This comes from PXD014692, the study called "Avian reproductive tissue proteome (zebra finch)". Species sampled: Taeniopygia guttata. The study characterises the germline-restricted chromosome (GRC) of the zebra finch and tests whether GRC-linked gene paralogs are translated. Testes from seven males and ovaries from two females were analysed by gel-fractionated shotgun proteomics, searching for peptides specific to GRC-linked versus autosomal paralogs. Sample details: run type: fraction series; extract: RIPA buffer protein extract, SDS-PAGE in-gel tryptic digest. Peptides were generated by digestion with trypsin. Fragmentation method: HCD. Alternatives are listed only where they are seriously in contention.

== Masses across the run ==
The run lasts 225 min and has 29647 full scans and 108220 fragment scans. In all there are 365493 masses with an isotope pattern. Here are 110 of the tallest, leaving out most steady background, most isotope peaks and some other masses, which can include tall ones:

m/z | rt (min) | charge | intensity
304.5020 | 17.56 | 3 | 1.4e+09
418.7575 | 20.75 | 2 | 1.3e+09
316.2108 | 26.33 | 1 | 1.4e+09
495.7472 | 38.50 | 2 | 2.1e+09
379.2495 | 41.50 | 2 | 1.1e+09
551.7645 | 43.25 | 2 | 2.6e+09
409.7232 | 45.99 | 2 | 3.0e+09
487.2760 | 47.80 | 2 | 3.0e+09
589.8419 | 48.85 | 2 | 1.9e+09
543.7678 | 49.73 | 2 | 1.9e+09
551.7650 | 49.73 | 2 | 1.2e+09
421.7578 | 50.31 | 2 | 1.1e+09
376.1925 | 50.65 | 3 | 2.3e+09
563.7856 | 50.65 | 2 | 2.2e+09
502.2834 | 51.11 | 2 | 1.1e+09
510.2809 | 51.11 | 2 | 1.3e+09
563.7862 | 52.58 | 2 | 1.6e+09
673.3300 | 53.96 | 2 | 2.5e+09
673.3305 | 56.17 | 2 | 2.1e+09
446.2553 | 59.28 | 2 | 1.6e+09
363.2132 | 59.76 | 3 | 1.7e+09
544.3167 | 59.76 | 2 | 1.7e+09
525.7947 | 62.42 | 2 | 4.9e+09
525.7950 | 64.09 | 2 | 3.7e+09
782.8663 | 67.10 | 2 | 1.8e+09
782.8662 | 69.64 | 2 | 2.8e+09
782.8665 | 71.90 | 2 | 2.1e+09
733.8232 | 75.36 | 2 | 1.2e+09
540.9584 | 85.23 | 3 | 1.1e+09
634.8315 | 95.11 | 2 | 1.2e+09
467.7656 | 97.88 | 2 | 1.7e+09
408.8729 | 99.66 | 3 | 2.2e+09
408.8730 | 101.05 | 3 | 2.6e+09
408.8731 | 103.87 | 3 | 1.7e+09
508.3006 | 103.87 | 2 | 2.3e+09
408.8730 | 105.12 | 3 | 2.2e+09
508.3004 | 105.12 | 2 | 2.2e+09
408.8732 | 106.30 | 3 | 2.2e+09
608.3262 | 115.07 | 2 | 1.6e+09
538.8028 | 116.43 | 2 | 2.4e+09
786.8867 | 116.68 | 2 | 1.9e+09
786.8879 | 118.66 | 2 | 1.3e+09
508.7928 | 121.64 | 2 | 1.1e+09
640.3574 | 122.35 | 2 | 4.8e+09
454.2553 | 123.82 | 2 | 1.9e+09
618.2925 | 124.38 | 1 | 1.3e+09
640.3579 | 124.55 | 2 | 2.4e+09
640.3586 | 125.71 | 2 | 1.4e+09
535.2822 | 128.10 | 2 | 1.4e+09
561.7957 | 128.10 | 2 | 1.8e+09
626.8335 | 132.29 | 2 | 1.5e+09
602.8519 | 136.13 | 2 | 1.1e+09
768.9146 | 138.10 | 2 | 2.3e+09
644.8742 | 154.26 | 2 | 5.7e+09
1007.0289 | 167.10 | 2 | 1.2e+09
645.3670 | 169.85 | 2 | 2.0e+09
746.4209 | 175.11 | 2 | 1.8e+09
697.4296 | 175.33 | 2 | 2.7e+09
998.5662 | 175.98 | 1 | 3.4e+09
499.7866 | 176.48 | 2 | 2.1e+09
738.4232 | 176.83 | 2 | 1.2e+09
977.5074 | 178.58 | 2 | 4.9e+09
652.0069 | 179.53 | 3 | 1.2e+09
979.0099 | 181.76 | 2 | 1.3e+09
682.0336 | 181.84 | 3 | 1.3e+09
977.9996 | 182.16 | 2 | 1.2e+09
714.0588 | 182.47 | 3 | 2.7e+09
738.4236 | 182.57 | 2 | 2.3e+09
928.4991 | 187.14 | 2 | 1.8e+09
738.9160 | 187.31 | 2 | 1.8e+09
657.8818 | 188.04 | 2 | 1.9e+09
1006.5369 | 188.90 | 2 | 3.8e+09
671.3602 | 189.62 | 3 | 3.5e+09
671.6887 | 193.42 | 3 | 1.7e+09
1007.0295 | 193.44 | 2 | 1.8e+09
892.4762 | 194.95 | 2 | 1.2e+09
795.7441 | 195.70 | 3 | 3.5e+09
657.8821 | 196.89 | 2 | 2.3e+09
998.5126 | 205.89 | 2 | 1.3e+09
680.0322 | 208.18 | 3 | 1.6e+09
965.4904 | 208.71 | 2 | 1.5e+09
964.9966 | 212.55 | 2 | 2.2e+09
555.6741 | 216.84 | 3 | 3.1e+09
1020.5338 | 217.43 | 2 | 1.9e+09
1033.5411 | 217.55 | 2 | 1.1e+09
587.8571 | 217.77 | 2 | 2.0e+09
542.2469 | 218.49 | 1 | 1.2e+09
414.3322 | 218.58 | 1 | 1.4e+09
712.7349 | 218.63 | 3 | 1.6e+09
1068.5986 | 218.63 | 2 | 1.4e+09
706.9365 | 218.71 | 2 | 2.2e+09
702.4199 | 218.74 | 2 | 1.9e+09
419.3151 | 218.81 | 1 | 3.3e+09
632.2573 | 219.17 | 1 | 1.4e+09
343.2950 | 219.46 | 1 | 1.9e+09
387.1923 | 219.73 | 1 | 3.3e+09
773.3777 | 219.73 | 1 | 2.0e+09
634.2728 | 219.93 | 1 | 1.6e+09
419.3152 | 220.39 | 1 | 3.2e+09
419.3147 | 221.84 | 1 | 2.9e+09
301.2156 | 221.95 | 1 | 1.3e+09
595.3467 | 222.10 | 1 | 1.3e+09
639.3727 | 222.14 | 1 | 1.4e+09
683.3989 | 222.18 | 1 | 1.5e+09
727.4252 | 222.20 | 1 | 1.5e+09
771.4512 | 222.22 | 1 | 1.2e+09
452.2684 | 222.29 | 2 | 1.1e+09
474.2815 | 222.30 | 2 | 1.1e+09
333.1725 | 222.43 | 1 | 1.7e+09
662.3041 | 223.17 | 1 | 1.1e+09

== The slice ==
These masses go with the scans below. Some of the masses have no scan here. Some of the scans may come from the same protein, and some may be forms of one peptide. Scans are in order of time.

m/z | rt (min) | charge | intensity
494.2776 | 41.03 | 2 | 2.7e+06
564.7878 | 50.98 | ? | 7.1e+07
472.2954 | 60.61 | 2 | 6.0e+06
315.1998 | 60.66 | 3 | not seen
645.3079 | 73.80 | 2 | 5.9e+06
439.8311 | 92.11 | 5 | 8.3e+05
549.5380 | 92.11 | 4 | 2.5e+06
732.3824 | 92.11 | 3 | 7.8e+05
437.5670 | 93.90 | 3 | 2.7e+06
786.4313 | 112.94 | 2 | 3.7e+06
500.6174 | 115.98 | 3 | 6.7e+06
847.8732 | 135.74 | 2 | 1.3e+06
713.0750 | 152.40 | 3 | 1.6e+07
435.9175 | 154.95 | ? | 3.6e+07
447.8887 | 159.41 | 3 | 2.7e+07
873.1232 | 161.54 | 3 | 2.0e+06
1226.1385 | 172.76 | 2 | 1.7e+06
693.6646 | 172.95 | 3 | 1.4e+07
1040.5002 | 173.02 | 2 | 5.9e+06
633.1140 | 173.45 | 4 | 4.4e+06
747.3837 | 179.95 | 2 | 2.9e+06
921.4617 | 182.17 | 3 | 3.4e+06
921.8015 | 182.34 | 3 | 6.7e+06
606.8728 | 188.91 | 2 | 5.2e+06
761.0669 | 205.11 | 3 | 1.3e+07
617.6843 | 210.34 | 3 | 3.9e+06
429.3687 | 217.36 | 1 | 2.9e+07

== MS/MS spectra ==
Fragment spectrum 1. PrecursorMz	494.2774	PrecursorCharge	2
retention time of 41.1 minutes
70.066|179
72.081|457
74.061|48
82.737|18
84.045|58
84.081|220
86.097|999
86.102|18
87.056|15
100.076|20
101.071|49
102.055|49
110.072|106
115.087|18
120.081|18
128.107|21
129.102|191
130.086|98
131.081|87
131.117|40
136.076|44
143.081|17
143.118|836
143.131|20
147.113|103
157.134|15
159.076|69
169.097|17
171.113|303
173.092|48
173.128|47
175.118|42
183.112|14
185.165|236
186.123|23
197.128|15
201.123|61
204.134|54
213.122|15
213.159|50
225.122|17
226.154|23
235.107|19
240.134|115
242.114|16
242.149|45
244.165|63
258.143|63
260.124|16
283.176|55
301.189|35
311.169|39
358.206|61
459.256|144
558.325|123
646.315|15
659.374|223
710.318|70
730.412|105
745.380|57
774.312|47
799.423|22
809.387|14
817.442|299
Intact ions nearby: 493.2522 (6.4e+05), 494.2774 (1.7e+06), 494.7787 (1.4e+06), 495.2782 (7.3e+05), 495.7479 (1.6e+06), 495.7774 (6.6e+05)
Ranked matches:
1) GLSATVTGGPK (very strong, 99%)
Source protein: Myelin proteolipid protein (PLP1, P47790)
Peak labels:
  86.097 Imm-L/I
  143.118 a2
  72.081 Imm-V
  171.113 b2
  817.442 y9
  659.374 y7
  84.081 Imm-K-NH3
  129.102 y1-H2O
  70.066 Imm-P
  459.256 y5
  558.325 y6
  240.134 b3-H2O
  730.412 y8
  147.113 y1
  130.086 y1-NH3
  131.081 internal SA-CO
  159.076 internal SA
  244.165 y2
  258.143 b3
  201.123 internal LS
  358.206 y4
  283.176 y3-H2O
  74.061 Imm-T
  173.092 internal AT
  173.128 internal LS-CO
  311.169 b4-H2O
  301.189 y3
  226.154 y2-H2O
  799.423 y9-H2O
  260.124 internal SAT
  242.114 internal SAT-H2O
  183.112 internal LS-H2O

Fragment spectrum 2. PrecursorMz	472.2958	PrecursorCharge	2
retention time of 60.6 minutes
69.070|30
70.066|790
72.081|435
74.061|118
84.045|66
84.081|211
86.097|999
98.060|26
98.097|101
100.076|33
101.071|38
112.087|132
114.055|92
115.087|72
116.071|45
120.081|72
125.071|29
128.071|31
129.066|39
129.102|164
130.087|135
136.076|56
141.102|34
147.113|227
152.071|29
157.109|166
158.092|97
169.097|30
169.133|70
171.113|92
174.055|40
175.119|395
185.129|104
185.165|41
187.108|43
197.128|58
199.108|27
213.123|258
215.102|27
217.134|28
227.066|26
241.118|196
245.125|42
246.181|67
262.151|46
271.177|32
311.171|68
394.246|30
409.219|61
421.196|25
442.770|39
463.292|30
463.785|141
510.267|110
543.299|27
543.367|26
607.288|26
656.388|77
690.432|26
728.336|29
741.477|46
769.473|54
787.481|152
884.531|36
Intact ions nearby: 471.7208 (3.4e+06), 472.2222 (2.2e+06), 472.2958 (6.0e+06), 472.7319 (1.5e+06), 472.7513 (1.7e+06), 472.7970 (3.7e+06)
Ranked matches:
1) RPFAALLR (very strong, 98%)
Source protein: COMM domain containing 3 (COMMD3, H0YSI5)
Peak labels:
  86.097 Imm-L/I
  70.066 Imm-P
  175.119 y1
  157.109 y1-H2O
  787.481 y7
  463.785 precursor-NH3 2+
  112.087 Imm-R-NH3
  185.129 internal AL
  158.092 y1-NH3
  656.388 b6
  120.081 Imm-F
  769.473 b7
  741.477 a7
  271.177 y2-NH3
  394.246 y7 2+
  463.292 precursor-H2O 2+
  543.299 b5
  543.367 y5
  690.432 y6

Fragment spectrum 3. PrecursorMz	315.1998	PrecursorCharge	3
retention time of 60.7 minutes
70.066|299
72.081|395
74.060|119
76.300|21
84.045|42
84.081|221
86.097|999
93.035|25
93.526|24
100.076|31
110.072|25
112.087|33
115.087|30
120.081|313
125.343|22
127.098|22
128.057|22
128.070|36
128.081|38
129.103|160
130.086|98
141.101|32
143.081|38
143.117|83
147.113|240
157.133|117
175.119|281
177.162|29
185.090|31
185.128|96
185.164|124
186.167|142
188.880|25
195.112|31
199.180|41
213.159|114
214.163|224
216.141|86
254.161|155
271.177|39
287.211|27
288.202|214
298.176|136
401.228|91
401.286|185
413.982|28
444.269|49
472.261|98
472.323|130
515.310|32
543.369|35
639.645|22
Ranked matches:
1) RPFAALLR (very strong, 99%)
Source protein: COMM domain containing 3 (COMMD3, H0YSI5)
Peak labels:
  86.097 Imm-L/I
  120.081 Imm-F
  70.066 Imm-P
  175.119 y1
  288.202 y2
  401.286 y3
  254.161 b2
  472.323 y4
  157.133 internal AL-CO
  472.261 b4
  185.128 internal AL
  401.228 b3
  444.269 a4
  271.177 y2-NH3
  143.081 internal AA
  112.087 Imm-R-NH3
  115.087 internal AA-CO

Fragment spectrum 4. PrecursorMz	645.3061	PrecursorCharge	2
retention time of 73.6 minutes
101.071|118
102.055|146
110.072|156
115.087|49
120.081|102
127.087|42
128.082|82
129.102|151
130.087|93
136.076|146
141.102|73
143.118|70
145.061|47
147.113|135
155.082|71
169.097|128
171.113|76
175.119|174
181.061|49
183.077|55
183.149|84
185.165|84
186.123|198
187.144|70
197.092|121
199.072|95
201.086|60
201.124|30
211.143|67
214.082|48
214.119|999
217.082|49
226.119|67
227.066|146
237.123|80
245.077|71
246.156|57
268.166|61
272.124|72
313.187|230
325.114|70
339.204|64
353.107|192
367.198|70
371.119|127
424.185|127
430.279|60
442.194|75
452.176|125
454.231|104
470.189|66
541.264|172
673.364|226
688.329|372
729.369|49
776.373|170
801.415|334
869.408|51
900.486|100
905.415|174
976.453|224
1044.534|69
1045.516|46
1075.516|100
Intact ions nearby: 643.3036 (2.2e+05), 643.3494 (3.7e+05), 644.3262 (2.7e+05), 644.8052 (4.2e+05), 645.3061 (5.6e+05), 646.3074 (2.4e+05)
Ranked matches:
1) EDGSVIFSSGYK as its M+1 isotope (very strong, 99%)
Source protein: Zona pellucida glycoprotein 1 (ZP1, H0Z7D3)
Peak labels:
  688.329 y6
  801.415 y7
  541.264 y5
  129.102 y1-H2O
  227.066 b2-H2O
  136.076 Imm-Y
  102.055 a1
  147.113 y1
  371.119 b4-H2O
  454.231 y4
  120.081 Imm-F
  900.486 y8
  130.087 y1-NH3
  245.077 b2
  367.198 y3
  1044.534 y10
  470.189 b5-H2O
  217.082 a2

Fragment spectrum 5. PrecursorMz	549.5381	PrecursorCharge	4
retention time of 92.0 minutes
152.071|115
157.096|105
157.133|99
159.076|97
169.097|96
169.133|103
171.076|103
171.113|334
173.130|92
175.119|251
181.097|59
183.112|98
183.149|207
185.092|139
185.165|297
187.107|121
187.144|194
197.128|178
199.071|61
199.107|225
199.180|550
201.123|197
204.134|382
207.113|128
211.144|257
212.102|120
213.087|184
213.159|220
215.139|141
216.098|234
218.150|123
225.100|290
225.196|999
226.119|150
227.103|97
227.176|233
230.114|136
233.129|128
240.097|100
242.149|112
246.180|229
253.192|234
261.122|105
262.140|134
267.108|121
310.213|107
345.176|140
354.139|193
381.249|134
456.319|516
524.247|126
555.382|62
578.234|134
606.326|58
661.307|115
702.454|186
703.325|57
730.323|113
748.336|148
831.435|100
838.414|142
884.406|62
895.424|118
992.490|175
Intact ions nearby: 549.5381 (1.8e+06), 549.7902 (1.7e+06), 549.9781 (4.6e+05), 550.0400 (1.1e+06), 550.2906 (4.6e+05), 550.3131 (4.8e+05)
Ranked matches:
1) AVSHEHSPPDLEGHFVPLVK (strong, 90%)
Source protein: Protein phosphatase 2 scaffold subunit Aalpha (PPP2R1A, H1A172)
Peak labels:
  456.319 y4
  171.113 b2
  246.180 y2
  702.454 y6
  748.336 b7
  524.247 b5
  661.307 b6
  730.323 b7-H2O
  555.382 y5

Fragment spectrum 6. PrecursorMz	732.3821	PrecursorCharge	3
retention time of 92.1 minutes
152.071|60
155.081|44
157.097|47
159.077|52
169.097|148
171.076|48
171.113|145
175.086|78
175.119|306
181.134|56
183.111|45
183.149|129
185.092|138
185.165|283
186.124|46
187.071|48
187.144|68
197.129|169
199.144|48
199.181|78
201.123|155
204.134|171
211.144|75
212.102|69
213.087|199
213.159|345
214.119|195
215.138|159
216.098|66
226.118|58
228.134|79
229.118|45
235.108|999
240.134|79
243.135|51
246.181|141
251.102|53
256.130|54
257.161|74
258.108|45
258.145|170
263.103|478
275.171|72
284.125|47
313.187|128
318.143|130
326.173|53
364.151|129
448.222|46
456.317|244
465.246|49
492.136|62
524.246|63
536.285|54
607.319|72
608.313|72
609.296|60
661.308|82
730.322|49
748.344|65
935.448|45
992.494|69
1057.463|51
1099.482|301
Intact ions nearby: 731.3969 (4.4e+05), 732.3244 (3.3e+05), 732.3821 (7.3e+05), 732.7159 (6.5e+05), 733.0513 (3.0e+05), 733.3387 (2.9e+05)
The same neutral mass as scan 5, in a different charge state and at about the same time. The peaks in common include that scan's b2, b5, b6, b7, y2 and y4.
Ranked matches:
1) AVSHEHSPPDLEGHFVPLVK (strong, 90%)
Source protein: Protein phosphatase 2 scaffold subunit Aalpha (PPP2R1A, H1A172)
Peak labels:
  456.317 y4
  258.145 b3
  171.113 b2
  246.181 y2
  661.308 b6
  240.134 b3-H2O
  748.344 b7
  524.246 b5
  1057.463 b10
  730.322 b7-H2O

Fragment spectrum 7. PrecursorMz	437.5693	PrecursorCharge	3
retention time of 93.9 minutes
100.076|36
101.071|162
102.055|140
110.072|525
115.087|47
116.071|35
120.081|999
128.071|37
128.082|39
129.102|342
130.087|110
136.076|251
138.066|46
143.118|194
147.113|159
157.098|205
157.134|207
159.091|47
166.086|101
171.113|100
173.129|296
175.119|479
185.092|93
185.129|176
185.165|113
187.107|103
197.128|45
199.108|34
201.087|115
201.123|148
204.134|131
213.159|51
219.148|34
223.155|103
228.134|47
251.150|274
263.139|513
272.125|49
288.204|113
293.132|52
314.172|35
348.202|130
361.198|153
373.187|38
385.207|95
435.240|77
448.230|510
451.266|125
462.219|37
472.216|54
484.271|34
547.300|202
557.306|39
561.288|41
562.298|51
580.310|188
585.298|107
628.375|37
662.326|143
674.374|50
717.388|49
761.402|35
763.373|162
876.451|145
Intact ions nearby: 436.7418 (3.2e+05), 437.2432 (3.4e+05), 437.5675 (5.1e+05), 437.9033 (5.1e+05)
Ranked matches:
1) SPLHITDVSWR (strong, 90%)
Source protein: COMM domain containing 3 (COMMD3, H0YSI5)
Peak labels:
  110.072 Imm-H
  448.230 y3
  175.119 y1
  157.098 a2
  547.300 y4
  763.373 y6
  361.198 y2
  876.451 y7
  662.326 y5
  348.202 internal PLH
  185.092 b2
  435.240 b4
  159.091 Imm-W
  373.187 y6-H2O 2+

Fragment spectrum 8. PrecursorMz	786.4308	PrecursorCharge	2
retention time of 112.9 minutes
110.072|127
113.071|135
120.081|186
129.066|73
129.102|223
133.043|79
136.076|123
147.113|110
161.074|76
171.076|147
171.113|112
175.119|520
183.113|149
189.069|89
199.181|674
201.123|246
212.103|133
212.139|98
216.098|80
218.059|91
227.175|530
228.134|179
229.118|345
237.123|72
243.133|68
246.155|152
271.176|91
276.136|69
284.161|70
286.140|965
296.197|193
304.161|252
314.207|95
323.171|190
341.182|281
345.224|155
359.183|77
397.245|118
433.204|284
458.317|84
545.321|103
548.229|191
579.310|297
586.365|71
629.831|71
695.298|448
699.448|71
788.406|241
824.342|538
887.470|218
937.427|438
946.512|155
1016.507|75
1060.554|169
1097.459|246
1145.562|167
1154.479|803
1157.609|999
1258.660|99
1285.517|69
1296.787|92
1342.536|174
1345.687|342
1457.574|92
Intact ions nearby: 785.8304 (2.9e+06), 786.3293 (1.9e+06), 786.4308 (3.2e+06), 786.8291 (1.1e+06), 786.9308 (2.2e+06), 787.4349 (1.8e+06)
Ranked matches:
1) ILSTPNC(cam)SLQIVAR (very strong, 99%)
Source protein: Stromal cell-derived factor 1 (CXCL12, A0A674G783)
Peak labels:
  1157.609 y10
  286.140 internal STP
  199.181 a2
  227.175 b2
  175.119 y1
  1345.687 y12
  579.310 y10 2+
  296.197 b3-H2O
  1060.554 y9
  946.512 y8
  345.224 y3
  246.155 y2
  397.245 b4-H2O
  1258.660 y11
  314.207 b3
  133.043 Imm-C(cam)
  586.365 y5
  699.448 y6
  629.831 y11 2+

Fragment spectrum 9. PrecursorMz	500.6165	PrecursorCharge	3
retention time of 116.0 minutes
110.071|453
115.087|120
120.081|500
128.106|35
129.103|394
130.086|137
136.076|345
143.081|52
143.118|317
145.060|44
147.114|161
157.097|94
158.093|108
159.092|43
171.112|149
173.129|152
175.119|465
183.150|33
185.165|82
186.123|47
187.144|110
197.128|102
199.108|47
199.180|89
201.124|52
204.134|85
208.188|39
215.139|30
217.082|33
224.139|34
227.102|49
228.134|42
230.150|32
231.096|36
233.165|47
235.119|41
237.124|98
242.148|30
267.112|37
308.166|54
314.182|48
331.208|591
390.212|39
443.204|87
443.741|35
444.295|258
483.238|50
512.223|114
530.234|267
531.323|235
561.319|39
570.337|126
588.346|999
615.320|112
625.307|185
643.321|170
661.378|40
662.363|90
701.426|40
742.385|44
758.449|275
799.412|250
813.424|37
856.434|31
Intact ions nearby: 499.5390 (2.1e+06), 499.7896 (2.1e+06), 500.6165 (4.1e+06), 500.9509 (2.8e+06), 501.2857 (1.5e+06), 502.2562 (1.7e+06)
Ranked matches:
1) AAYHSIVGLGSLGVR (very strong, 99%)
Source protein: Dolichyl-diphosphooligosaccharide--protein glycosyltransferase subunit 2 (RPN2, A0A674H1W1)
Peak labels:
  588.346 y6
  331.208 y3
  175.119 y1
  110.071 Imm-H
  129.103 internal VG-CO
  136.076 Imm-Y
  143.118 internal GL-CO
  758.449 y8
  530.234 b5
  444.295 y4
  799.412 b8
  531.323 y5
  625.307 b6-H2O
  643.321 b6
  173.129 internal SI-CO
  171.112 internal GL
  570.337 y6-H2O
  115.087 a2
  512.223 b5-H2O
  615.320 a6
  158.093 y1-NH3
  157.097 internal VG
  443.204 b4
  143.081 b2
  201.124 internal SI
  314.182 y3-NH3
  742.385 b7
  145.060 internal GS
  228.134 internal GLG
  701.426 y7

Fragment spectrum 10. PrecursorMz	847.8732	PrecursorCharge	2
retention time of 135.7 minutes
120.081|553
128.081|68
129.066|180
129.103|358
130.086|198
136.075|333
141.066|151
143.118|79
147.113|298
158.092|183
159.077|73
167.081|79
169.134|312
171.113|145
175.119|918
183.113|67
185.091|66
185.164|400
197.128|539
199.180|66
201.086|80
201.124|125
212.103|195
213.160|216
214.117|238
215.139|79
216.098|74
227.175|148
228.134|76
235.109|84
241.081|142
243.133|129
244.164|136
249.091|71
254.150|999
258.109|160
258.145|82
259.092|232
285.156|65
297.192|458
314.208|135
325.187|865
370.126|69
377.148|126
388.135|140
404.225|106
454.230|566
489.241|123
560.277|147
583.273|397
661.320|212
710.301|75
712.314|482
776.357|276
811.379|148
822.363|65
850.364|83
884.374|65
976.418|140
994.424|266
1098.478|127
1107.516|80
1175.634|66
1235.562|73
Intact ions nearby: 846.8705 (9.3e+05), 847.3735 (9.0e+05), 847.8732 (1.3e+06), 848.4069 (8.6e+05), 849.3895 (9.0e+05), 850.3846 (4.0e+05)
Ranked matches: no confident match

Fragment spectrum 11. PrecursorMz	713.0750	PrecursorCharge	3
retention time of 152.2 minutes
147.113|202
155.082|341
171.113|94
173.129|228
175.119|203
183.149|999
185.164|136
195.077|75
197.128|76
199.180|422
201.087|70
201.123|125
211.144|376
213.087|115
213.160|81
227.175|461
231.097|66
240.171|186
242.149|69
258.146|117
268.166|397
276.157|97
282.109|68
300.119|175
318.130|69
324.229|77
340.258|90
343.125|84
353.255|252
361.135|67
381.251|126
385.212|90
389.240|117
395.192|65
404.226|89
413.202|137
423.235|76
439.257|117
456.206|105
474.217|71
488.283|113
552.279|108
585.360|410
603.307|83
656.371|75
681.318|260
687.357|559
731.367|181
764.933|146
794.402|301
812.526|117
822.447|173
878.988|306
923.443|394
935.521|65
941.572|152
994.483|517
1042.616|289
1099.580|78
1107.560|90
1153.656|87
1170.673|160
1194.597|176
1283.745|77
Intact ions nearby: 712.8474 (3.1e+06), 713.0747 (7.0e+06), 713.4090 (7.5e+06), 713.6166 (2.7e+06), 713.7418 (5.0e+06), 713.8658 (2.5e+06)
Ranked matches:
1) IGPILDSGTLQTEVKPVLEK (very strong, 99%)
Source protein: Protein phosphatase 2 scaffold subunit Aalpha (PPP2R1A, H1A172)
Peak labels:
  585.360 y5
  268.166 b3
  878.988 y16 2+
  1042.616 y9
  353.255 a4
  147.113 y1
  240.171 a3
  822.447 y15 2+
  1170.673 y10
  941.572 y8
  764.933 y14 2+
  381.251 b4
  439.257 internal PILD
  389.240 y3
  812.526 y7
  258.146 y2-H2O
  276.157 y2
  171.113 b2
  1153.656 y10-NH3
  324.229 internal PIL
  656.371 y18 3+
  361.135 internal DSGT
Looks chimeric with: ETSLAEIEETFR, 2+, precursor 712.85. Ions: y1 175.119, b2 231.097, b3 318.130, y3 423.235, y4 552.279, y5 681.318, y6 794.402, y7 923.443, y8 994.483, y10 1194.597

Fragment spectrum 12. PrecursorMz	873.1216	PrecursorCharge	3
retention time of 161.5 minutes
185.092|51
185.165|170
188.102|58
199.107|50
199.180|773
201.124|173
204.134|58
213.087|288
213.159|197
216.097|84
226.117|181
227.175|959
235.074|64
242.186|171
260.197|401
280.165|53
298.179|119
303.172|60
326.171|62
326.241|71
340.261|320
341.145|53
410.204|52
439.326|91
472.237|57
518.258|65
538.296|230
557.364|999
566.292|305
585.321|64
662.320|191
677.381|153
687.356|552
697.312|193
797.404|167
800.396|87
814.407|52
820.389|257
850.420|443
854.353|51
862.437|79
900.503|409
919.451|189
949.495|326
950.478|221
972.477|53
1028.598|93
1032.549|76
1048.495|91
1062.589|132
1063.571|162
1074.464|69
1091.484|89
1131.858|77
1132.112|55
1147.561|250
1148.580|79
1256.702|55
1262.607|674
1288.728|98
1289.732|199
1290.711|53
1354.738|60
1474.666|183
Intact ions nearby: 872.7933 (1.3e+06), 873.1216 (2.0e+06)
Ranked matches:
1) SLLDHPQAGLDDPDLKDIDPTVLK as its M+2 isotope (very strong, 99%)
Source protein: COMM domain containing 3 (COMMD3, H0YSI5)
Peak labels:
  557.364 y5
  1262.607 b12
  900.503 y8
  260.197 y2
  566.292 b5
  1147.561 b11
  538.296 a5
  919.451 b9
  1474.666 b14
  201.124 b2
  242.186 y2-H2O
  677.381 y12 2+
  1028.598 y9
  862.437 b8
  1032.549 b10
  326.171 internal PDL
  472.237 internal DLKD
  1256.702 y11
  972.477 b18 2+

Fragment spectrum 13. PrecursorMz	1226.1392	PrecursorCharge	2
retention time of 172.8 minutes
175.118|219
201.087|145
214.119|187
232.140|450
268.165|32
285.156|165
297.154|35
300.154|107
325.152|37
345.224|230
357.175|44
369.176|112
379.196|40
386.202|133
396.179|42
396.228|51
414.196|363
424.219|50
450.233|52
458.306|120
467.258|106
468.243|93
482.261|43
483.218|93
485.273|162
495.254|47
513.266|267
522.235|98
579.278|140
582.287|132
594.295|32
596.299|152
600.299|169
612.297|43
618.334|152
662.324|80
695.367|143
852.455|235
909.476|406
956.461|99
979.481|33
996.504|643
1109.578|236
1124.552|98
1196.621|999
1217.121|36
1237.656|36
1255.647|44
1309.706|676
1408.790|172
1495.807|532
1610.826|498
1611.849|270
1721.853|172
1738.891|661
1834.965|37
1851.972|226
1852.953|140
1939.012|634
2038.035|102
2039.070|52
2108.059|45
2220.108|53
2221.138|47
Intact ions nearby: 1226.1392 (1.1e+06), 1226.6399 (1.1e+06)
Ranked matches: not identified

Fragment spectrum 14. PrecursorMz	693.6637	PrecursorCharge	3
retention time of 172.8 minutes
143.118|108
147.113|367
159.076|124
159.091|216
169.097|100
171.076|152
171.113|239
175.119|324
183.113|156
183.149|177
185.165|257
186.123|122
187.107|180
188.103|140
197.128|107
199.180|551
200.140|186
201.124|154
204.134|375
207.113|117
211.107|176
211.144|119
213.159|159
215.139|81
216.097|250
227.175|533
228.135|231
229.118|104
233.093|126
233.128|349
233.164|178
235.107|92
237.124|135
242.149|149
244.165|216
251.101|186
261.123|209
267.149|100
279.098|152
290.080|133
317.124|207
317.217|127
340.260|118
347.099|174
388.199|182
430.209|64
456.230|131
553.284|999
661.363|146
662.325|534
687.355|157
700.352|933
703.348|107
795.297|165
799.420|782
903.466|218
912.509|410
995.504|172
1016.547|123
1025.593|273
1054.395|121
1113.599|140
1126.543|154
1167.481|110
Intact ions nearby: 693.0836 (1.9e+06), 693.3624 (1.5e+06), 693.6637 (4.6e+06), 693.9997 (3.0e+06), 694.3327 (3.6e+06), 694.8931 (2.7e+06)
Ranked matches:
1) YDC(cam)GELGMQLLVFPSHGR (very strong, 99%)
Source protein: Zona pellucida glycoprotein 1 (ZP1, H0Z7D3)
Peak labels:
  553.284 y5
  700.352 y6
  799.420 y7
  912.509 y8
  175.119 y1
  1025.593 y9
  251.101 a2
  347.099 internal C(cam)GE
  795.297 b7
  279.098 b2
  456.230 y4
  1054.395 b9
  1167.481 b10
  430.209 internal LGMQ

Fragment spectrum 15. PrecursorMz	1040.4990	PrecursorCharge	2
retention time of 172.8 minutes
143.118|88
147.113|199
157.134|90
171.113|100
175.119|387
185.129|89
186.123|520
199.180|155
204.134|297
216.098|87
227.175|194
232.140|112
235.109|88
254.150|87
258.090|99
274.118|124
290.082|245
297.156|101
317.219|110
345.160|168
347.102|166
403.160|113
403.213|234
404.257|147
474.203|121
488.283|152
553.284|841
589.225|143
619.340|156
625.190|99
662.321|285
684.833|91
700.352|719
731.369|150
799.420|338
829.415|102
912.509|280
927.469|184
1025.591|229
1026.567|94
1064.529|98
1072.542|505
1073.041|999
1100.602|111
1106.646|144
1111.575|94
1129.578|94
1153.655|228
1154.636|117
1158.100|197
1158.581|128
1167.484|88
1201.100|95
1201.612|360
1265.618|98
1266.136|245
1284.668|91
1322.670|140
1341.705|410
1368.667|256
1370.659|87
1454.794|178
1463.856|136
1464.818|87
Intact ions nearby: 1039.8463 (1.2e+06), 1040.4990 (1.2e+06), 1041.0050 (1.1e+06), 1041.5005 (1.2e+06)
Ranked matches:
1) YDC(cam)GELGMQLLVFPSHGR as its M+1 isotope (very strong, 99%)
Source protein: Zona pellucida glycoprotein 1 (ZP1, H0Z7D3)
Peak labels:
  553.284 y5
  700.352 y6
  1341.705 y12
  175.119 y1
  799.420 y7
  912.509 y8
  1025.591 y9
  1153.655 y10
  1454.794 y13
  347.102 internal C(cam)GE
  232.140 y2
  625.190 b5
  1167.484 b10

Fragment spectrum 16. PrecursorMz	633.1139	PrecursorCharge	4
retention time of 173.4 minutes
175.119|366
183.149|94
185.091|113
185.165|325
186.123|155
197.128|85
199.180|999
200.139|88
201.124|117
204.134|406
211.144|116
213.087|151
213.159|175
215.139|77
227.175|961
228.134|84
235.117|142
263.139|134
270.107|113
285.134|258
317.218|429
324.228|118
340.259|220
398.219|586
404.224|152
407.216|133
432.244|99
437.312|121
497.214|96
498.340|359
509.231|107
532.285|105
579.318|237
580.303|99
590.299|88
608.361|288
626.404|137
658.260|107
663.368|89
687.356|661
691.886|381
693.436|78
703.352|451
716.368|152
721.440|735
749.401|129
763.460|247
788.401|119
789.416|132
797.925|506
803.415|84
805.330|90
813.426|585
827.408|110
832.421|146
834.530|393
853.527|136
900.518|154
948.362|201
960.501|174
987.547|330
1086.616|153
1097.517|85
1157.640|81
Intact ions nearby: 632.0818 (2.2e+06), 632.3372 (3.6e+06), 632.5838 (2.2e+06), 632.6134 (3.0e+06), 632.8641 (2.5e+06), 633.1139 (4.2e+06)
Ranked matches:
1) FHLPIIIVPDGPAAVSHHQPLLR as its M+2 isotope (very strong, 99%)
Source protein: Dolichyl-diphosphooligosaccharide--protein glycosyltransferase subunit 2 (RPN2, A0A674H1W1)
Peak labels:
  721.440 b6
  398.219 b3
  797.925 y15 2+
  834.530 b7
  691.886 y13 2+
  175.119 y1
  498.340 y4
  987.547 y8
  608.361 b5
  285.134 b2
  763.460 y6
  340.259 internal III
  900.518 y7
  1086.616 y9
  626.404 y5
  789.416 y15-NH3 2+
  749.401 y14 2+
  437.312 internal LPII
  324.228 internal LPI
  270.107 internal PDG
  532.285 y15 3+

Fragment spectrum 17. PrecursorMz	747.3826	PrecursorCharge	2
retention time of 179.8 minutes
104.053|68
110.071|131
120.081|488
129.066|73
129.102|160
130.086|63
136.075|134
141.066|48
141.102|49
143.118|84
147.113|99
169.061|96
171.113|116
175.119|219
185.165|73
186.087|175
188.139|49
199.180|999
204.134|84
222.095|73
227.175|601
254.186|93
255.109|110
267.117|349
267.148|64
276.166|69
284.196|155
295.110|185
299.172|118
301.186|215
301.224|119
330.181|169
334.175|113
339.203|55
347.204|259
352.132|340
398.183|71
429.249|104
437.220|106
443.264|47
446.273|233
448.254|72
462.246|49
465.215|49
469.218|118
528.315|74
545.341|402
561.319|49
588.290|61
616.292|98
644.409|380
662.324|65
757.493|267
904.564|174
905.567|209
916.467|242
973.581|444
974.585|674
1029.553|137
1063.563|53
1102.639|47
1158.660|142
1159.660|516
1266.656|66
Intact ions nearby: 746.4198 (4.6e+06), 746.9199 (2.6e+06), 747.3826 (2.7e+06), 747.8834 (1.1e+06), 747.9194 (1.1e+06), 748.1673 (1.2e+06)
Ranked matches:
1) MYGILPWNAFPGK (very strong, 99%)
Source protein: Myelin proteolipid protein (PLP1, P47790)
Peak labels:
  120.081 Imm-F
  267.117 a2
  352.132 b3
  916.467 y8
  301.186 y3
  295.110 b2
  129.102 y1-H2O
  284.196 internal GIL
  1029.553 y9
  136.075 Imm-Y
  469.218 internal PWNA
  334.175 internal YGI
  437.220 a4
  147.113 y1
  204.134 y2
  448.254 y4
  398.183 internal PWN
  104.053 Imm-M
  130.086 y1-NH3
  465.215 b4

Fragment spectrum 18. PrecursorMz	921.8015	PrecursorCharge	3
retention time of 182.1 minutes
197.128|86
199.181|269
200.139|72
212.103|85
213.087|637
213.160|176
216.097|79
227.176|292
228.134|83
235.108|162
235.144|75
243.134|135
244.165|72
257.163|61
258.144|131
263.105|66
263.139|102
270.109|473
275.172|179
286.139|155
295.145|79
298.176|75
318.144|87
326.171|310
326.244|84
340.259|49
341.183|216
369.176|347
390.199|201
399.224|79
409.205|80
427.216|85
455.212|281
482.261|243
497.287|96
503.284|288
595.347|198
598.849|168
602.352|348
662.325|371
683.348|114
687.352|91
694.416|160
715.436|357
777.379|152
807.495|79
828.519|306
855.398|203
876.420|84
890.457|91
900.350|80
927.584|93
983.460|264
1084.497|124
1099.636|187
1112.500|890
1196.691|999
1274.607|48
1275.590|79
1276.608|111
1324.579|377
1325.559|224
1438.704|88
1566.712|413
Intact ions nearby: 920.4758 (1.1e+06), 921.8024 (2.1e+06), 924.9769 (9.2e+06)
Ranked matches:
1) IVFHGEGDQEPDLEPGDVIIVLDQK as its M+1 isotope (very strong, 99%)
Source protein: DnaJ homolog subfamily A member 1 (DNAJA4, A0A674HR20)
Peak labels:
  1196.691 y11
  1112.500 b10
  213.087 internal PD
  270.109 internal PGD
  1566.712 b14
  1324.579 b12
  715.436 y6
  602.352 y5
  369.176 internal PGDV
  326.171 internal PDL
  828.519 y7
  227.176 internal II
  503.284 y4
  455.212 internal EPDL
  199.181 internal II-CO
  983.460 b9
  482.261 internal PGDVI
  855.398 b8
  390.199 y3
  595.347 internal PGDVII
  1099.636 y10
  275.172 y2
  213.160 b2
  598.849 y11 2+
  243.134 internal LE
  258.144 y2-NH3
  683.348 b6
  497.287 b4
  927.584 y8
  326.244 internal VII
  257.163 y2-H2O

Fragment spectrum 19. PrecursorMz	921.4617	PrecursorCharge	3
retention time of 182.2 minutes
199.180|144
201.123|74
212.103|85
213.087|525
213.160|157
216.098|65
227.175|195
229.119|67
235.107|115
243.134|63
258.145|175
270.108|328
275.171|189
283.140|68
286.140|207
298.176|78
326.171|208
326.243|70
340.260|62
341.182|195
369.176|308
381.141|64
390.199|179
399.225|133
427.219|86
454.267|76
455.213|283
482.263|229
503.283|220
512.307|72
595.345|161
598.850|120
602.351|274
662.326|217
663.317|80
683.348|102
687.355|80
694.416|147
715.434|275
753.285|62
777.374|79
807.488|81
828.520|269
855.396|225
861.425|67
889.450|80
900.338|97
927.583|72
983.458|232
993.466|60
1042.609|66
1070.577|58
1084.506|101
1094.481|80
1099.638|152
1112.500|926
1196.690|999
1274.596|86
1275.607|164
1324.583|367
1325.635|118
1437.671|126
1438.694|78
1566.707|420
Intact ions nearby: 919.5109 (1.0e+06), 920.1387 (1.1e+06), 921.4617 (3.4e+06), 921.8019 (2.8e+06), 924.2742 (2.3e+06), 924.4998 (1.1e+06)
Ranked matches:
1) IVFHGEGDQEPDLEPGDVIIVLDQK (strong, 90%)
Source protein: DnaJ homolog subfamily A member 1 (DNAJA4, A0A674HR20)
Peak labels:
  1196.690 y11
  1112.500 b10
  213.087 internal PD
  1566.707 b14
  1324.583 b12
  270.108 internal PGD
  369.176 internal PGDV
  455.213 internal EPDL
  715.434 y6
  602.351 y5
  828.520 y7
  983.458 b9
  482.263 internal PGDVI
  855.396 b8
  503.283 y4
  326.171 internal PDL
  227.175 internal II
  275.171 y2
  390.199 y3
  258.145 y2-NH3
  595.345 internal PGDVII
  213.160 b2
  1099.638 y10
  199.180 internal II-CO
  1437.671 b13
  598.850 y11 2+
  683.348 b6
  1084.506 a10
  1094.481 b10-H2O
  201.123 internal DL-CO
  927.583 y8
  326.243 internal VII
  229.119 internal DL
  1042.609 y9
  243.134 internal LE

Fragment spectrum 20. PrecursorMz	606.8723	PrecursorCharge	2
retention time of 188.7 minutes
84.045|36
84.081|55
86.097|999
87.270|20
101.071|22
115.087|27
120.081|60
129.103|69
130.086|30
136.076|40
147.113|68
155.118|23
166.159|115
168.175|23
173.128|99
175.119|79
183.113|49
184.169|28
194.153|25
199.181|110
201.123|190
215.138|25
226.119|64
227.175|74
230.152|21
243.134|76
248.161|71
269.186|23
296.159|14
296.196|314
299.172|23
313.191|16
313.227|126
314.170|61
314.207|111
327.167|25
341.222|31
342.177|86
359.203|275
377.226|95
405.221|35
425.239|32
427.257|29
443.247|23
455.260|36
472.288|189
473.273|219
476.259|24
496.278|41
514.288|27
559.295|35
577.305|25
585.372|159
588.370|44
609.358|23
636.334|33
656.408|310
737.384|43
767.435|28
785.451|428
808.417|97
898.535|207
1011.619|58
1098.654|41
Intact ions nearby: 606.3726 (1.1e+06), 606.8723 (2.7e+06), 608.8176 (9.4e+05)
Ranked matches:
1) LSLLEALLPSR as its M+1 isotope (very strong, 99%)
Source protein: DnaJ homolog subfamily A member 1 (DNAJA4, A0A674HR20)
Peak labels:
  86.097 Imm-L/I
  785.451 y7
  296.196 b3-H2O
  656.408 y6
  359.203 y3
  898.535 y8
  201.123 b2
  472.288 y4
  585.372 y5
  314.207 b3
  199.181 internal LL-CO
  173.128 a2
  342.177 y3-NH3
  175.119 y1
  243.134 internal LE
  227.175 internal LL
  314.170 internal LEA
  1011.619 y9
  183.113 b2-H2O
  1098.654 y10
  84.045 Imm-E-H2O
  455.260 y4-NH3
  427.257 internal LLEA
  767.435 y7-H2O
  215.138 internal LE-CO
  609.358 b6-H2O
  443.247 internal SLLE
  296.159 internal LEA-H2O

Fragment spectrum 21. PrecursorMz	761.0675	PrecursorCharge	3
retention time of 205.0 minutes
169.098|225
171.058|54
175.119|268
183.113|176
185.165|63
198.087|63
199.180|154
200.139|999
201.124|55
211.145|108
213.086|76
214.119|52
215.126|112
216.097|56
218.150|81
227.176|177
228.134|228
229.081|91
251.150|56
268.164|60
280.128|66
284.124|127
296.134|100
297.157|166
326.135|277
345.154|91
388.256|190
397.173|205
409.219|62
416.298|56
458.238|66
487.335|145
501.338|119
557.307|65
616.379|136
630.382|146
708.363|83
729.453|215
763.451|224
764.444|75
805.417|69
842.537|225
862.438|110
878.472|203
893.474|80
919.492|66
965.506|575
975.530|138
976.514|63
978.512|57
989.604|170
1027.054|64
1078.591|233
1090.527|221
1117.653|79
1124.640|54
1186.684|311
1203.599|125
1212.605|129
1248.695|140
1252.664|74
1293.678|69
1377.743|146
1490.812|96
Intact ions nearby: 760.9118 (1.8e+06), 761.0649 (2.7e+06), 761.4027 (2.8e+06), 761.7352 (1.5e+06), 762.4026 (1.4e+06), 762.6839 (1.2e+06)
Ranked matches:
1) (ac)-ADPAVSAHLEGIISDFEALKR (very strong, 99%)
Source protein: Septin 9 (SEPTIN9, A0A674H4P1)
Peak labels:
  200.139 y3-NH3 2+
  965.506 y8
  326.135 b3
  175.119 y1
  1078.591 y9
  169.098 internal PA
  763.451 y6
  1090.527 b11
  397.173 b4
  878.472 y7
  227.176 internal II
  183.113 internal IS-H2O
  199.180 internal II-CO
  1377.743 y12
  487.335 y4
  1248.695 y11
  616.379 y5
  284.124 internal DPA
  1203.599 b12
  296.134 internal SAH
  1490.812 y13
  229.081 b2
  893.474 y16 2+
  213.086 internal DP
  1027.054 y19 2+
  409.219 internal SAHL
  268.164 internal PAV
  416.298 y3
  251.150 internal HL
  201.124 internal IS

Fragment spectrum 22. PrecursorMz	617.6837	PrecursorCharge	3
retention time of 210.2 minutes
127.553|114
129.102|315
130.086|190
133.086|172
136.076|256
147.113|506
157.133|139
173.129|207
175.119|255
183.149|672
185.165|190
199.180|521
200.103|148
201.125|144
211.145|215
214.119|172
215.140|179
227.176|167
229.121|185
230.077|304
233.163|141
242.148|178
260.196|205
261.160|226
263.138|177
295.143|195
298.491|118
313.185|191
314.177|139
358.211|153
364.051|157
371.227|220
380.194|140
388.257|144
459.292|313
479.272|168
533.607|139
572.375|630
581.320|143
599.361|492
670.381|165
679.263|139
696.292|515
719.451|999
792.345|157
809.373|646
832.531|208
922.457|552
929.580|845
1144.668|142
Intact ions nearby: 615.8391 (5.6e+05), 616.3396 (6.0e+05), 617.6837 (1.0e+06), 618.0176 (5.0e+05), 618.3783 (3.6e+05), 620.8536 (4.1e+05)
Ranked matches:
1) DNTVEHLLPLFLAQLK (very strong, 99%)
Source protein: Protein phosphatase 2 scaffold subunit Aalpha (PPP2R1A, H1A172)
Peak labels:
  719.451 y6
  929.580 y8
  183.149 internal LP-CO
  809.373 b7
  572.375 y5
  922.457 b8
  199.180 internal LL-CO
  696.292 b6
  147.113 y1
  129.102 y1-H2O
  459.292 y4
  230.077 b2
  261.160 internal LF
  371.227 y3-NH3
  211.145 internal LP
  832.531 y7
  173.129 internal TV-CO
  260.196 y2
  313.185 internal LAQ
  130.086 y1-NH3
  242.148 internal QL
  227.176 internal LL
  792.345 b7-NH3
  358.211 internal PLF
  200.103 internal AQ
  201.125 internal TV
  388.257 y3
  233.163 internal LF-CO
  380.194 internal EHL
  679.263 b6-NH3

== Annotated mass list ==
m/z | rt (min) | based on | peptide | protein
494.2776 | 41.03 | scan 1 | GLSATVTGGPK | PLP1
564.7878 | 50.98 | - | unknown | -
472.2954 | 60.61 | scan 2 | RPFAALLR | COMMD3
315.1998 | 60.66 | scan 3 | RPFAALLR | COMMD3
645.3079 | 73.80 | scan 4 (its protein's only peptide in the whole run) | EDGSVIFSSGYK as its M+1 isotope | ZP1 (rests on one peptide)
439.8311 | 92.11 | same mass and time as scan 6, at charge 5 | AVSHEHSPPDLEGHFVPLVK | PPP2R1A
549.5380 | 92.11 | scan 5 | AVSHEHSPPDLEGHFVPLVK | PPP2R1A
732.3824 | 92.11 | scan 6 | AVSHEHSPPDLEGHFVPLVK | PPP2R1A
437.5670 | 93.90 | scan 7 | SPLHITDVSWR | COMMD3
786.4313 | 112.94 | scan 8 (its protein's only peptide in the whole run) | ILSTPNC(cam)SLQIVAR | CXCL12 (rests on one peptide)
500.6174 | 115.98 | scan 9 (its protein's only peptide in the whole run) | AAYHSIVGLGSLGVR | RPN2 (rests on one peptide)
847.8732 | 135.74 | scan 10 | unknown | -
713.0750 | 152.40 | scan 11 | IGPILDSGTLQTEVKPVLEK | PPP2R1A
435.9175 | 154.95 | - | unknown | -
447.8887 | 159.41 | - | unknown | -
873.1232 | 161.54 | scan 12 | SLLDHPQAGLDDPDLKDIDPTVLK as its M+2 isotope | COMMD3
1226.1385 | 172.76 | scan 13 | unknown | -
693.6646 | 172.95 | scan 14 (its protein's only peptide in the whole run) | YDC(cam)GELGMQLLVFPSHGR | ZP1 (rests on one peptide)
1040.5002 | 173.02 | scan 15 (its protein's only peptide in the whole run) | YDC(cam)GELGMQLLVFPSHGR as its M+1 isotope | ZP1 (rests on one peptide)
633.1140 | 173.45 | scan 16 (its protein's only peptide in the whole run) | FHLPIIIVPDGPAAVSHHQPLLR as its M+2 isotope | RPN2 (rests on one peptide)
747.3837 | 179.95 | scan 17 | MYGILPWNAFPGK | PLP1
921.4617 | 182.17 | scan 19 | IVFHGEGDQEPDLEPGDVIIVLDQK | DNAJA4
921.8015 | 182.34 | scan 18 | IVFHGEGDQEPDLEPGDVIIVLDQK as its M+1 isotope | DNAJA4
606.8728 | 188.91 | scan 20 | LSLLEALLPSR as its M+1 isotope | DNAJA4
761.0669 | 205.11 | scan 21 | (ac)-ADPAVSAHLEGIISDFEALKR | SEPTIN9
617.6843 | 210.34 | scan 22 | DNTVEHLLPLFLAQLK | PPP2R1A
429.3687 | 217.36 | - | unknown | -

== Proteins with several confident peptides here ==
- Scans 1 and 17: 2 peptides of Myelin proteolipid protein (PLP1, P47790). These scans cover residues 112-122 and 206-218 of its 277 residues.
- Scans 2, 3, 7 and 12: 3 peptides of COMM domain containing 3 (COMMD3, H0YSI5). These scans cover residues 23-30, 35-58 and 116-126 of its 144 residues.
- Scans 4, 14 and 15: 2 peptides of Zona pellucida glycoprotein 1 (ZP1, H0Z7D3). These scans cover residues 62-79 and 109-120 of its 977 residues.
- Scans 5, 6, 11 and 22: 3 peptides of Protein phosphatase 2 scaffold subunit Aalpha (PPP2R1A, H1A172). These scans cover residues 114-133, 357-372 and 545-564 of its 587 residues.
- Scans 9 and 16: 2 peptides of Dolichyl-diphosphooligosaccharide--protein glycosyltransferase subunit 2 (RPN2, A0A674H1W1). These scans cover residues 54-68 and 271-293 of its 648 residues.
- Scans 18, 19 and 20: 2 peptides of DnaJ homolog subfamily A member 1 (DNAJA4, A0A674HR20). These scans cover residues 234-258 and 351-361 of its 409 residues.